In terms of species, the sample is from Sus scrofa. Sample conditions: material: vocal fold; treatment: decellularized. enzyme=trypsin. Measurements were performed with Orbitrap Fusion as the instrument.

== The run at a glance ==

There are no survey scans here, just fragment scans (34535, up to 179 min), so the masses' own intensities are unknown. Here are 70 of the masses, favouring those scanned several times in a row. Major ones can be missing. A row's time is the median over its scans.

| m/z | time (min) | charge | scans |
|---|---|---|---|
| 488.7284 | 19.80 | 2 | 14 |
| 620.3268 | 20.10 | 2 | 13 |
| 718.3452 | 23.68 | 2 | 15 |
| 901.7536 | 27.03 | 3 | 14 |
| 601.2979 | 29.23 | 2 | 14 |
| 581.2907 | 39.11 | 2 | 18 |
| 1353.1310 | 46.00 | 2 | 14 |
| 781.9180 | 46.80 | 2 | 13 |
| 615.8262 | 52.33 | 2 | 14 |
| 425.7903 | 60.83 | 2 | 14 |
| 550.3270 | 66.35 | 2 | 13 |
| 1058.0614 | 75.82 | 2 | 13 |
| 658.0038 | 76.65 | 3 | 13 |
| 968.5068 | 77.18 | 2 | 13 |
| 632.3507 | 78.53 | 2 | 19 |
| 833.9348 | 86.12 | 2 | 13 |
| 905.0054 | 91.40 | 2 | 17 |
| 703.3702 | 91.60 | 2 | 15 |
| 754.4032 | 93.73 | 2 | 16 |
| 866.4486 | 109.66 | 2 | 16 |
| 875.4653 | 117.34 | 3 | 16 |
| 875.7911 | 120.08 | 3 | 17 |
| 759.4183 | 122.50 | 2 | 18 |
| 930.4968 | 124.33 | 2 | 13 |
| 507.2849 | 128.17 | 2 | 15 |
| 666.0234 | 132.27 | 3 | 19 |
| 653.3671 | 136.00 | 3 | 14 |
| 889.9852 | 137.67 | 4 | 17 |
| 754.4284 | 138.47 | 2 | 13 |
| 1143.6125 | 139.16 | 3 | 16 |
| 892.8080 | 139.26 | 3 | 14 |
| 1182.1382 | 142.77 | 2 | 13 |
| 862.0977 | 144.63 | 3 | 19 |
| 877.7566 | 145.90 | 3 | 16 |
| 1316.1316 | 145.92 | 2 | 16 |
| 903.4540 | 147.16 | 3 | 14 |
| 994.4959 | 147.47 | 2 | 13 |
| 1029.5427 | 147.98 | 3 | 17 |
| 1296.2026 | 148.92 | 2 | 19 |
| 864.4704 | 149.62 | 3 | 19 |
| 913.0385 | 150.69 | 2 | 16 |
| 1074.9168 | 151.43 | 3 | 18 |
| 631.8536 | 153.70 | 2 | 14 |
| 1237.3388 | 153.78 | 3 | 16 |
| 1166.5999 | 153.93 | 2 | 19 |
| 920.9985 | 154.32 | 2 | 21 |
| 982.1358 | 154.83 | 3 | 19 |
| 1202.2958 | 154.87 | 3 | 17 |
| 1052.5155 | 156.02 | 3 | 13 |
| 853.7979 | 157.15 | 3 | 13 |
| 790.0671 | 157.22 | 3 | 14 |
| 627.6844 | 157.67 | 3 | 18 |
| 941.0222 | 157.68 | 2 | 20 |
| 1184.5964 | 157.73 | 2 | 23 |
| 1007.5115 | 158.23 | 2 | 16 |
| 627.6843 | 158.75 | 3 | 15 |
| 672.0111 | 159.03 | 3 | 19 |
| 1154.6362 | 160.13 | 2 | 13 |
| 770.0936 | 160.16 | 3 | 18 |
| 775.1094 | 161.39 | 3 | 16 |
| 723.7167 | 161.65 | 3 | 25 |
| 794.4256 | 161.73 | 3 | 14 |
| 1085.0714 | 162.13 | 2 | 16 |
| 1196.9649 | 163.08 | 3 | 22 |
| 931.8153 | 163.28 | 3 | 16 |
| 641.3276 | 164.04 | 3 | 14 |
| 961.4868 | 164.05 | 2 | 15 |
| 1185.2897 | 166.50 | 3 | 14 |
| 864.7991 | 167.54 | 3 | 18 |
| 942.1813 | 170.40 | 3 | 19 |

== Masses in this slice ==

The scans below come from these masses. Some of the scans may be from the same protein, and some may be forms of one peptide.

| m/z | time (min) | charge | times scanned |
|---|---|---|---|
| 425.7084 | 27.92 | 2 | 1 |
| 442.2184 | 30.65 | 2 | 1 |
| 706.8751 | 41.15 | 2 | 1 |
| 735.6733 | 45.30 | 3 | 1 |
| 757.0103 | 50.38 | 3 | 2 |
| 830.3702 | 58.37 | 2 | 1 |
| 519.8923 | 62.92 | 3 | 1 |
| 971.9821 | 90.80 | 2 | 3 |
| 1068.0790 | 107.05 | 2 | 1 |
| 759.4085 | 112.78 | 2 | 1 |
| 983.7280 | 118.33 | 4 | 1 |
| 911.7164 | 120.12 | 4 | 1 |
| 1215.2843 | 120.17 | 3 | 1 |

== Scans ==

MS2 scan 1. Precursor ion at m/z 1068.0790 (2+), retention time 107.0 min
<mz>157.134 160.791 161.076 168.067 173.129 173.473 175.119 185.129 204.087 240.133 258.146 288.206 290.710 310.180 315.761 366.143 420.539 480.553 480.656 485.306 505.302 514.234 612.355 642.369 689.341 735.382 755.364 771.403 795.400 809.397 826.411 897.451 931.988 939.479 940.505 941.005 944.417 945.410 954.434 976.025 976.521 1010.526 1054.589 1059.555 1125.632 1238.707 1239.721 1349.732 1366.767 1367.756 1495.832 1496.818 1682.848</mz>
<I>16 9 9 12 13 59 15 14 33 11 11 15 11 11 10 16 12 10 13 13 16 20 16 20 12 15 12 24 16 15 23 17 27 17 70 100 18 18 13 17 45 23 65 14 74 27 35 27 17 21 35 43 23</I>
Ranking:
1. ALAPTWEQLALGLEHSATVK	99%
Source protein: Thioredoxin domain-containing protein 5 (A0A8D1RMH6)
Marked peaks: 505.30 [y5], 642.37 [y6], 771.40 [y7], 1054.59 [y10], 1125.63 [y11], 1238.71 [y12], 1366.77 [y13], 1495.83 [y14], 940.51 [y17²⁺], 976.03 [y18²⁺], 185.13 [b2], 897.45 [b8], 1010.53 [b9], 1349.73 [y13-NH3], 931.99 [y17-NH3²⁺], 157.13 [a2], 1059.56 [p-NH3²⁺], 514.23 [internal-PTWE], 941.01 [y17²⁺ iso1], 1239.72 [y12 iso1]

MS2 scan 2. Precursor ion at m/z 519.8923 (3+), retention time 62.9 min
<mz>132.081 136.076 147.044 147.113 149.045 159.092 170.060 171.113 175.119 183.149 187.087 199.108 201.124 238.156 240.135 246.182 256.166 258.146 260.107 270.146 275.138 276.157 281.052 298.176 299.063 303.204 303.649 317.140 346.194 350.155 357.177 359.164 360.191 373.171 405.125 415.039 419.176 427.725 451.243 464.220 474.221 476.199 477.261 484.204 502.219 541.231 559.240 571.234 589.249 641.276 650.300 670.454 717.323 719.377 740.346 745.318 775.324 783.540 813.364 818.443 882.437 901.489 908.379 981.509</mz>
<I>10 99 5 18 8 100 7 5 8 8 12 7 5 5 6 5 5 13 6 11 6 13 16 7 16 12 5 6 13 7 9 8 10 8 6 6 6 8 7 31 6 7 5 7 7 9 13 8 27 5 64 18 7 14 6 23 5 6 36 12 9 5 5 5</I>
Ranking:
1. KEDEGWYWC[Carboxymethyl]GVK	99%
Source protein: Polymeric immunoglobulin receptor (Q9N2H7)
Marked peaks: 147.11 [y1], 246.18 [y2], 303.20 [y3], 464.22 [y4], 650.30 [y5], 813.36 [y6], 258.15 [b2], 373.17 [b3], 187.09 [b3²⁺], 502.22 [b4], 559.24 [b5], 745.32 [b6], 908.38 [b7], 317.14 [y5-NH3²⁺], 240.14 [b2-H2O], 484.20 [b4-H2O], 541.23 [b5-H2O], 474.22 [a4], 717.32 [a6], 405.13 [internal-WC[Carboxymethyl]G], 136.08 [imm. Y], 159.09 [imm. W]

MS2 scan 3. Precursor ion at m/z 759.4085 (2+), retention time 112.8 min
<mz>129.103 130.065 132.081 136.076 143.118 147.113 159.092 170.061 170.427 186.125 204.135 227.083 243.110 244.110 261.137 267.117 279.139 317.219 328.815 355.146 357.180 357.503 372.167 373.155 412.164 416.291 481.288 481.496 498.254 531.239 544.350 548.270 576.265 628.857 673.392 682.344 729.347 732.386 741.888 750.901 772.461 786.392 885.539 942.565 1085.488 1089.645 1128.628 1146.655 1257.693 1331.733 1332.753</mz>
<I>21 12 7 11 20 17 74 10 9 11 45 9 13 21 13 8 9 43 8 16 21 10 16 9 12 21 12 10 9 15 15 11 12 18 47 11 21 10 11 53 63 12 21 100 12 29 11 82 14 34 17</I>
Ranking:
1. WGQGFGLVEQVLGK	99%
Source protein: vitamin-K-epoxide reductase (warfarin-sensitive) (A0A8D1DE96)
Marked peaks: 147.11 [y1], 204.14 [y2], 317.22 [y3], 416.29 [y4], 544.35 [y5], 673.39 [y6], 772.46 [y7], 885.54 [y8], 942.57 [y9], 1089.65 [y10], 1146.66 [y11], 1331.73 [y13], 244.11 [b2], 372.17 [b3], 576.27 [b5], 129.10 [y1-H2O], 186.13 [y2-H2O], 1128.63 [y11-H2O], 1257.69 [y12-NH3], 628.86 [y12-H2O²⁺], 355.15 [b3-NH3], 412.16 [b4-NH3], 729.35 [b7-NH3], 750.90 [p-NH3²⁺], 243.11 [internal-GQG], 357.18 [internal-VEQ], 159.09 [imm. W]

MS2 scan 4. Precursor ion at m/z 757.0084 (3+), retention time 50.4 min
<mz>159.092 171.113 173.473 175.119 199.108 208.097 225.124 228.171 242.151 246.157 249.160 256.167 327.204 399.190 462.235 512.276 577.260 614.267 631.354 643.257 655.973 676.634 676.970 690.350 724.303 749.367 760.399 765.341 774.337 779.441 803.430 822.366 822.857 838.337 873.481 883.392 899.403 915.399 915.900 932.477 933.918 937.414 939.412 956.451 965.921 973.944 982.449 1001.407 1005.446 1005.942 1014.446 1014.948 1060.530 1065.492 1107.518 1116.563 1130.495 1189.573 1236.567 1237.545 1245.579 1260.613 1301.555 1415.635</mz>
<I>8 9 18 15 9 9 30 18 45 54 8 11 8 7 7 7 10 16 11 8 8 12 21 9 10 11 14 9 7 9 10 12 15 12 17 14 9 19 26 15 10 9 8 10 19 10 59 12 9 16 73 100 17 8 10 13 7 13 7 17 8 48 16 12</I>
Ranking:
1. LQPTWNDLGDKYNSM[Oxidation]EDAR	99%
Source protein: Thioredoxin domain-containing protein 5 (A0A8D1RMH6)
Marked peaks: 175.12 [y1], 246.16 [y2], 724.30 [y6], 838.34 [y7], 1001.41 [y8], 1301.56 [y11], 765.34 [y13²⁺], 822.37 [y14²⁺], 915.40 [y15²⁺], 965.92 [y16²⁺], 1014.45 [y17²⁺], 676.63 [y17³⁺], 242.15 [b2], 774.34 [y7-CH4SO], 614.27 [y10-NH3²⁺], 1237.55 [y11-CH4SO], 933.92 [y16-CH4SO²⁺], 982.45 [y17-CH4SO²⁺], 1005.45 [y17-H2O²⁺], 1005.94 [y17-NH3²⁺], 225.12 [b2-NH3], 159.09 [imm. W], 676.97 [y17³⁺ iso1], 915.90 [y15²⁺ iso1], 1014.95 [y17²⁺ iso1]

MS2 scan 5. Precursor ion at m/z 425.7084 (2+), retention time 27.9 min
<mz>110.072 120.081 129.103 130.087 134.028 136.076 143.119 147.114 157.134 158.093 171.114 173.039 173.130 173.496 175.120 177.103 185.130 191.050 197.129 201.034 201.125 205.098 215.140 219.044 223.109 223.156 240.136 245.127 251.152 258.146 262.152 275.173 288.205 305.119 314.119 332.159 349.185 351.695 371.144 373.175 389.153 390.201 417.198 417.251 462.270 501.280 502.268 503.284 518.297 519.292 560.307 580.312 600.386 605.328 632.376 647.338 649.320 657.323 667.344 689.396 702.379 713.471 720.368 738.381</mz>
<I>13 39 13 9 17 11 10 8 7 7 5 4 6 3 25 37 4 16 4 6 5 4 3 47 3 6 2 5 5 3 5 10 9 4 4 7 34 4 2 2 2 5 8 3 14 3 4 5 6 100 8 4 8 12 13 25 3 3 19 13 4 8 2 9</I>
Ranking:
1. C[Carboxymethyl]GLGISSR	99%
Source protein: Polymeric immunoglobulin receptor (Q9N2H7)
Marked peaks: 175.12 [y1], 262.15 [y2], 349.19 [y3], 462.27 [y4], 519.29 [y5], 632.38 [y6], 689.40 [y7], 219.04 [b2], 389.15 [b4], 158.09 [y1-NH3], 245.13 [y2-NH3], 332.16 [y3-NH3], 501.28 [y5-H2O], 502.27 [y5-NH3], 201.03 [b2-H2O], 314.12 [b3-H2O], 371.14 [b4-H2O], 134.03 [a1], 191.05 [a2], 417.20 [p-NH3²⁺], 143.12 [internal-GL-CO], 171.11 [internal-GL], 173.13 [internal-IS-CO], 201.13 [internal-IS], 240.14 [internal-GIS-H2O], 258.15 [internal-GIS]
Probably co-isolated: GFSGLDGAK, charge 2, m/z 426.22; its peaks: 147.11 [y1], 205.10 [b2], 275.17 [y3], 390.20 [y4], 503.28 [y5], 560.31 [y6], 647.34 [y7]

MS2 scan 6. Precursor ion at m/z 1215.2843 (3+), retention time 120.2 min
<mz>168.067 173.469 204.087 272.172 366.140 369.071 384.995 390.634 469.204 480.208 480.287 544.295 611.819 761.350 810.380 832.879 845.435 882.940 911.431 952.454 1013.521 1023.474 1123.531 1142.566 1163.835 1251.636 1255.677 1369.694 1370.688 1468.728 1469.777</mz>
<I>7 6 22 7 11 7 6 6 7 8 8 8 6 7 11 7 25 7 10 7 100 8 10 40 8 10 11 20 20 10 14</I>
Ranking:
1. AYANDKFTPNEQVEGVVVTLVNLEPAPGFSANPR	90%
Source protein: Cartilage intermediate layer protein 2 (CILP2, A0A8D1AJD5)
Marked peaks: 272.17 [y2], 845.44 [y8], 1013.52 [y10], 1142.57 [y11], 1369.69 [y13], 810.38 [b7], 911.43 [b8], 832.88 [b15²⁺], 1251.64 [b23²⁺], 469.20 [internal-PNEQ], 1370.69 [y13 iso1]

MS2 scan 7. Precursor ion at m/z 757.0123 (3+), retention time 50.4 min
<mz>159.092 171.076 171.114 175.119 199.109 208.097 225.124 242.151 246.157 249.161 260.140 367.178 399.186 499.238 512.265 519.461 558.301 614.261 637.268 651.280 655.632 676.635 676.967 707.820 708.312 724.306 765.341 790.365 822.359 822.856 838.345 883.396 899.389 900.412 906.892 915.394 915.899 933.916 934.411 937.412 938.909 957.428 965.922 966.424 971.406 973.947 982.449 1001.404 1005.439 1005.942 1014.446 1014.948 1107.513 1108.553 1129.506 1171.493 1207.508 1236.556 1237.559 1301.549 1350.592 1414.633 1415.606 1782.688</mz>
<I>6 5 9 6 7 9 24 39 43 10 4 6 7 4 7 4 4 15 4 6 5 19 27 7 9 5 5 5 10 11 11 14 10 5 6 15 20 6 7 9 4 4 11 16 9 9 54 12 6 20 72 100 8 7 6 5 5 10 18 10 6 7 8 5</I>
The same precursor as scan 4 and at about the same time. The peaks in common include that scan's y8, y11, y13²⁺, y14²⁺, y15²⁺, y16²⁺, y17²⁺ and y17³⁺.
Ranking:
1. LQPTWNDLGDKYNSM[Oxidation]EDAR	99%
Source protein: Thioredoxin domain-containing protein 5 (A0A8D1RMH6)
Marked peaks: 175.12 [y1], 246.16 [y2], 637.27 [y5], 724.31 [y6], 838.35 [y7], 1001.40 [y8], 1129.51 [y9], 1301.55 [y11], 651.28 [y11²⁺], 1414.63 [y12], 707.82 [y12²⁺], 765.34 [y13²⁺], 822.36 [y14²⁺], 915.39 [y15²⁺], 965.92 [y16²⁺], 1014.45 [y17²⁺], 676.64 [y17³⁺], 242.15 [b2], 937.41 [y8-CH4SO], 614.26 [y10-NH3²⁺], 1237.56 [y11-CH4SO], 883.40 [y15-CH4SO²⁺], 906.89 [y15-NH3²⁺], 933.92 [y16-CH4SO²⁺], 982.45 [y17-CH4SO²⁺], 1005.44 [y17-H2O²⁺], 1005.94 [y17-NH3²⁺], 225.12 [b2-NH3], 171.11 [internal-LG], 199.11 [internal-PT], 159.09 [imm. W], 676.97 [y17³⁺ iso1], 822.86 [y14²⁺ iso1], 915.90 [y15²⁺ iso1], 934.41 [y16-CH4SO²⁺ iso1], 966.42 [y16²⁺ iso1], 1014.95 [y17²⁺ iso1]

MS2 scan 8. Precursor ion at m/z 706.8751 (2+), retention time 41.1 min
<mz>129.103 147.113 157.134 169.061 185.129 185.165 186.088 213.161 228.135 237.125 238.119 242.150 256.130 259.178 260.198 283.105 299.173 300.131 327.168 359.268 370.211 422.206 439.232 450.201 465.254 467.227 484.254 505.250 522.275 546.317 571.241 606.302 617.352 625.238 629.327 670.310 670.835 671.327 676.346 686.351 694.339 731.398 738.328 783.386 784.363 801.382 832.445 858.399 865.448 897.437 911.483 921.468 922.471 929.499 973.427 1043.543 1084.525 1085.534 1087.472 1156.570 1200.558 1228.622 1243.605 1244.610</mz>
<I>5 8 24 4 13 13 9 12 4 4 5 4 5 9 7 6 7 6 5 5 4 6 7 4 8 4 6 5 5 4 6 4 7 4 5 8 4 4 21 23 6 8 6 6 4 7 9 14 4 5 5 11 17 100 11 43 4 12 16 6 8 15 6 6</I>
Ranking:
1. ALGQNPTNTEVLR	75%
Marked peaks: 617.35 [y5], 731.40 [y6], 832.45 [y7], 929.50 [y8], 465.25 [y8²⁺], 1043.54 [y9], 522.28 [y9²⁺], 1228.62 [y11], 185.13 [b2], 242.15 [b3], 370.21 [b4], 484.25 [b5], 897.44 [b9], 911.48 [y8-H2O], 606.30 [y11-NH3²⁺], 467.23 [b5-NH3], 157.13 [a2], 185.17 [internal-VL-CO], 186.09 [internal-GQ], 213.16 [internal-VL], 300.13 [internal-GQN]

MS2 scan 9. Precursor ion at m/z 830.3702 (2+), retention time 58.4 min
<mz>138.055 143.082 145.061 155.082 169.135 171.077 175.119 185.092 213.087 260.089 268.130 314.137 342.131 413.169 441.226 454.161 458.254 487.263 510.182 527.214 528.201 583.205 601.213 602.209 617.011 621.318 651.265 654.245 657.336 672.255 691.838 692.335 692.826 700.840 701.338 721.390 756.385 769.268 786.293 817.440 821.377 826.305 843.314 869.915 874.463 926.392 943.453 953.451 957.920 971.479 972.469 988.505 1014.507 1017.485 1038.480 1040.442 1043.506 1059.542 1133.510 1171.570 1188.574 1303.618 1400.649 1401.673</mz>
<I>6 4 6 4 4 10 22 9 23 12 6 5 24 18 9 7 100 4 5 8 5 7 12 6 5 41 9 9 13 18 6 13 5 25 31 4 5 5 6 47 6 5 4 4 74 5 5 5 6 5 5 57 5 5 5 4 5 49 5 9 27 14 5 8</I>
Ranking:
1. SGDPDEANGPVYPWR	99%
Source protein: Cartilage intermediate layer protein 2 (CILP2, A0A8D1AJD5)
Marked peaks: 175.12 [y1], 458.25 [y3], 621.32 [y4], 817.44 [y6], 874.46 [y7], 988.51 [y8], 1059.54 [y9], 1188.57 [y10], 1303.62 [y11], 700.84 [y12²⁺], 145.06 [b2], 260.09 [b3], 601.21 [b6], 672.26 [b7], 786.29 [b8], 843.31 [b9], 441.23 [y3-NH3], 971.48 [y8-NH3], 1171.57 [y10-NH3], 691.84 [y12-H2O²⁺], 454.16 [b5-H2O], 583.21 [b6-H2O], 654.25 [b7-H2O], 769.27 [b8-NH3], 821.38 [p-H2O²⁺], 155.08 [internal-GP], 185.09 [internal-DP-CO], 213.09 [internal-DP], 342.13 [internal-PDE], 413.17 [internal-PDEA], 527.21 [internal-PDEAN], 701.34 [y12²⁺ iso1]

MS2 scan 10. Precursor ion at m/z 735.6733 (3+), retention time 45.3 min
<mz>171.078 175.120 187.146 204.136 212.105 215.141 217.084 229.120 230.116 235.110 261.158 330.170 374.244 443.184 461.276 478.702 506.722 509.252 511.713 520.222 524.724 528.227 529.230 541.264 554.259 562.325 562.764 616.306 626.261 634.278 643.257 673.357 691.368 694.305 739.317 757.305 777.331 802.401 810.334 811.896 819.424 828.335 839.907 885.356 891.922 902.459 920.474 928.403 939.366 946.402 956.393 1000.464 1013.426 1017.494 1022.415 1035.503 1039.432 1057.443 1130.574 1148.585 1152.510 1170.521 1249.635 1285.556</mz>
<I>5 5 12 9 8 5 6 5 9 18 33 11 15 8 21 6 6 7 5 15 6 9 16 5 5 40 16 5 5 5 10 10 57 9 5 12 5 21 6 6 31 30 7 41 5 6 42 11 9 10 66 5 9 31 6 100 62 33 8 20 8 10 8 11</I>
Ranking:
1. DFGAHDNAGATLDTQETSLGGK	99%
Source protein: Polymeric immunoglobulin receptor (Q9N2H7)
Marked peaks: 204.14 [y2], 261.16 [y3], 374.24 [y4], 461.28 [y5], 562.33 [y6], 691.37 [y7], 819.42 [y8], 920.47 [y9], 1035.50 [y10], 1148.59 [y11], 1249.64 [y12], 528.23 [b5], 643.26 [b6], 757.31 [b7], 828.34 [b8], 885.36 [b9], 443.18 [b9²⁺], 956.39 [b10], 478.70 [b10²⁺], 1057.44 [b11], 529.23 [b11²⁺], 1170.52 [b12], 1285.56 [b13], 673.36 [y7-H2O], 802.40 [y8-NH3], 902.46 [y9-H2O], 1017.49 [y10-H2O], 509.25 [y10-H2O²⁺], 1130.57 [y11-H2O], 810.33 [b8-H2O], 939.37 [b10-NH3], 1039.43 [b11-H2O], 520.22 [b11-H2O²⁺], 1152.51 [b12-H2O], 634.28 [b13-H2O²⁺], 235.11 [a2], 928.40 [a10], 187.15 [internal-TL-CO], 212.11 [internal-TQ-H2O], 215.14 [internal-TL], 217.08 [internal-DT], 229.12 [internal-LD], 230.12 [internal-TQ], 330.17 [internal-TLD]

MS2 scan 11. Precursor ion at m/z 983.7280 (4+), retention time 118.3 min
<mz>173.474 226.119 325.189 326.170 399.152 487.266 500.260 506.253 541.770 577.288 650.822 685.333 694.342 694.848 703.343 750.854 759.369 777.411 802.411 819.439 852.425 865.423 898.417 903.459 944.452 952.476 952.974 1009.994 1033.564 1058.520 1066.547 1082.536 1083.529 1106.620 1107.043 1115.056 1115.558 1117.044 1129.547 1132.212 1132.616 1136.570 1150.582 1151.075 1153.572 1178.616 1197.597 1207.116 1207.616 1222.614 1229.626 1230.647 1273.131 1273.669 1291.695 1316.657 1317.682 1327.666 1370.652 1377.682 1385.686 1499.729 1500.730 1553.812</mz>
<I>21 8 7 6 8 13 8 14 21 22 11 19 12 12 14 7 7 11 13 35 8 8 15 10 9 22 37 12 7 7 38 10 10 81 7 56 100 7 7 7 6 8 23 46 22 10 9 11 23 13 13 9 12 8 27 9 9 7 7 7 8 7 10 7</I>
Ranking: no peptide assigned

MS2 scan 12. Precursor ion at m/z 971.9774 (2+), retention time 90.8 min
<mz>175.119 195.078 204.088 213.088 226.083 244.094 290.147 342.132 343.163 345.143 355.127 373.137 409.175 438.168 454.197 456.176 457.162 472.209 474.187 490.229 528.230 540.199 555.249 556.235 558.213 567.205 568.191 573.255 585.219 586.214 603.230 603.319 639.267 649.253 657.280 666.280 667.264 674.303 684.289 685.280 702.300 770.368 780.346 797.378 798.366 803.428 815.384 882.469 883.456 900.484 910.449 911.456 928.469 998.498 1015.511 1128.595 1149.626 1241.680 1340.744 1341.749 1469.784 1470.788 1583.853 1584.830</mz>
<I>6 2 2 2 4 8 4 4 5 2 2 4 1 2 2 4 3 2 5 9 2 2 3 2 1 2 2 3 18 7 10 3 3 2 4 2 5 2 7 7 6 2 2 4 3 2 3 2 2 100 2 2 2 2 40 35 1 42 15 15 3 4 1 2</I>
Ranking:
1. ETENEVLLDPSLIAEDR	90%
Source protein: Polymeric immunoglobulin receptor (Q9N2H7)
Marked peaks: 175.12 [y1], 290.15 [y2], 490.23 [y4], 603.32 [y5], 803.43 [y7], 900.48 [y8], 1015.51 [y9], 1128.60 [y10], 1241.68 [y11], 1340.74 [y12], 1469.78 [y13], 1583.85 [y14], 474.19 [b4], 603.23 [b5], 702.30 [b6], 815.38 [b7], 928.47 [b8], 882.47 [y8-H2O], 883.46 [y8-NH3], 998.50 [y9-NH3], 213.09 [b2-H2O], 342.13 [b3-H2O], 456.18 [b4-H2O], 457.16 [b4-NH3], 585.22 [b5-H2O], 684.29 [b6-H2O], 685.28 [b6-NH3], 797.38 [b7-H2O], 798.37 [b7-NH3], 910.45 [b8-H2O], 674.30 [a6], 226.08 [internal-EN-H2O], 244.09 [internal-EN], 343.16 [internal-NEV], 345.14 [internal-TEN], 355.13 [internal-ENE-H2O], 373.14 [internal-ENE], 472.21 [internal-ENEV], 911.46 [b8-H2O iso1], 1341.75 [y12 iso1], 1470.79 [y13 iso1]

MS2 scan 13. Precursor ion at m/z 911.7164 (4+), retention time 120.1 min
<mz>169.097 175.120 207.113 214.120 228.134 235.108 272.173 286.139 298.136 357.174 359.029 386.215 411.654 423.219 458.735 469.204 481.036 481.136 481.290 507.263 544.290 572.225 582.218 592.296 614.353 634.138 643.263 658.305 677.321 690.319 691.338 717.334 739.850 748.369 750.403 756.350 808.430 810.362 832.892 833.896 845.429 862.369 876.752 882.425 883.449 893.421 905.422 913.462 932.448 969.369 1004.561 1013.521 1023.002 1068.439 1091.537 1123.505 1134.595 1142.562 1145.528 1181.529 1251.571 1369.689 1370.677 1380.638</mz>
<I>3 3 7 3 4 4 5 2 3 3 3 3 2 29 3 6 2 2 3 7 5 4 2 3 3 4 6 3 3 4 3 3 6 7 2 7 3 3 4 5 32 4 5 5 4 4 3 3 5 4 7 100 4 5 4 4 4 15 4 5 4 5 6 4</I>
Same neutral mass as scan 6, at another charge and at about the same time. Recurring here: scan 6's b15²⁺, y2, y8, y10, y11 and y13.
Ranking:
1. AYANDKFTPNEQVEGVVVTLVNLEPAPGFSANPR	99%
Source protein: Cartilage intermediate layer protein 2 (CILP2, A0A8D1AJD5)
Marked peaks: 175.12 [y1], 272.17 [y2], 386.22 [y3], 544.29 [y5], 748.37 [y7], 845.43 [y8], 423.22 [y8²⁺], 458.74 [y9²⁺], 1013.52 [y10], 507.26 [y10²⁺], 1142.56 [y11], 1369.69 [y13], 235.11 [b2], 1251.57 [b11], 690.32 [b12²⁺], 739.85 [b13²⁺], 832.89 [b15²⁺], 882.43 [b16²⁺], 893.42 [b8-H2O], 1023.00 [b19-H2O²⁺], 207.11 [a2], 169.10 [internal-PA], 214.12 [internal-VN], 228.13 [internal-QV], 286.14 [internal-VEG], 469.20 [internal-PNEQ]

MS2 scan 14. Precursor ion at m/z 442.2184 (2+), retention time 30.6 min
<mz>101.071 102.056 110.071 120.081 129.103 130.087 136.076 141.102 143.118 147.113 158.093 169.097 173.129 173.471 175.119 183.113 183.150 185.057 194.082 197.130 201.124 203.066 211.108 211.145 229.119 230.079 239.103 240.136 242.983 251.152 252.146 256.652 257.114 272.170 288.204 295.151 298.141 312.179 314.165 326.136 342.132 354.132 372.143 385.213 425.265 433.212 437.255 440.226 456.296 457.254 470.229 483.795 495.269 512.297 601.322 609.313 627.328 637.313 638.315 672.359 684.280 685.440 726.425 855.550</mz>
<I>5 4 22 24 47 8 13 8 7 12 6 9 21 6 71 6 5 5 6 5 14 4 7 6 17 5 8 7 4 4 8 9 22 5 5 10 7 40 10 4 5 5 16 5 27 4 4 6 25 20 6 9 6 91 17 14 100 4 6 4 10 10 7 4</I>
Ranking:
1. [Formyl]-DLDSLHR	85%
Source protein: Thioredoxin domain-containing protein 5 (A0A8D1RMH6)
Marked peaks: 175.12 [y1], 312.18 [y2], 425.27 [y3], 512.30 [y4], 256.65 [y4²⁺], 627.33 [y5], 314.17 [y5²⁺], 257.11 [b2], 372.14 [b3], 158.09 [y1-NH3], 295.15 [y2-NH3], 495.27 [y4-NH3], 609.31 [y5-H2O], 239.10 [b2-H2O], 354.13 [b3-H2O], 229.12 [a2], 433.21 [p-H2O²⁺], 173.13 [internal-SL-CO], 183.11 [internal-SL-H2O], 185.06 [internal-DS-H2O], 201.12 [internal-SL], 203.07 [internal-DS], 251.15 [internal-LH], 110.07 [imm. H]

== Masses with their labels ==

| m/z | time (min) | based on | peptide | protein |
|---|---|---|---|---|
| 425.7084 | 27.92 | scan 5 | C[Carboxymethyl]GLGISSR | Polymeric immunoglobulin receptor (Q9N2H7) |
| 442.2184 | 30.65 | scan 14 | [Formyl]-DLDSLHR | Thioredoxin domain-containing protein 5 (A0A8D1RMH6) |
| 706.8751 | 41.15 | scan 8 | ALGQNPTNTEVLR (uncertain) | - |
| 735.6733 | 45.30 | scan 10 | DFGAHDNAGATLDTQETSLGGK | Polymeric immunoglobulin receptor (Q9N2H7) |
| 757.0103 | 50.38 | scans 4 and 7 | LQPTWNDLGDKYNSM[Oxidation]EDAR | Thioredoxin domain-containing protein 5 (A0A8D1RMH6) |
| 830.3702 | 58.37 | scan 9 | SGDPDEANGPVYPWR | CILP2 |
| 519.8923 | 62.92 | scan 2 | KEDEGWYWC[Carboxymethyl]GVK | Polymeric immunoglobulin receptor (Q9N2H7) |
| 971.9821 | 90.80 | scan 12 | ETENEVLLDPSLIAEDR | Polymeric immunoglobulin receptor (Q9N2H7) |
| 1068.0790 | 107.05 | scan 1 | ALAPTWEQLALGLEHSATVK | Thioredoxin domain-containing protein 5 (A0A8D1RMH6) |
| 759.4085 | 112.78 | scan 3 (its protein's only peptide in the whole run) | WGQGFGLVEQVLGK | vitamin-K-epoxide reductase (warfarin-sensitive) (A0A8D1DE96) (rests on one peptide) |
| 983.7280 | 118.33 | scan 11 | no label | - |
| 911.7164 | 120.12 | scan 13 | AYANDKFTPNEQVEGVVVTLVNLEPAPGFSANPR | CILP2 |
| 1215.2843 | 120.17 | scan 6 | AYANDKFTPNEQVEGVVVTLVNLEPAPGFSANPR | CILP2 |

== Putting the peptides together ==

- Scans 1, 4, 7 and 14: 3 peptides of Thioredoxin domain-containing protein 5 (A0A8D1RMH6). These scans cover residues 113-131, 240-259 and 434-440 of its 450 residues.
- Scans 2, 5, 10 and 12: 4 peptides of Polymeric immunoglobulin receptor (Q9N2H7). These scans cover residues 110-117, 531-542, 587-603 and 685-706 of its 758 residues.
- Scans 6, 9 and 13: 2 peptides of Cartilage intermediate layer protein 2 (CILP2, A0A8D1AJD5). These scans cover residues 750-783 and 875-889 of its 1163 residues.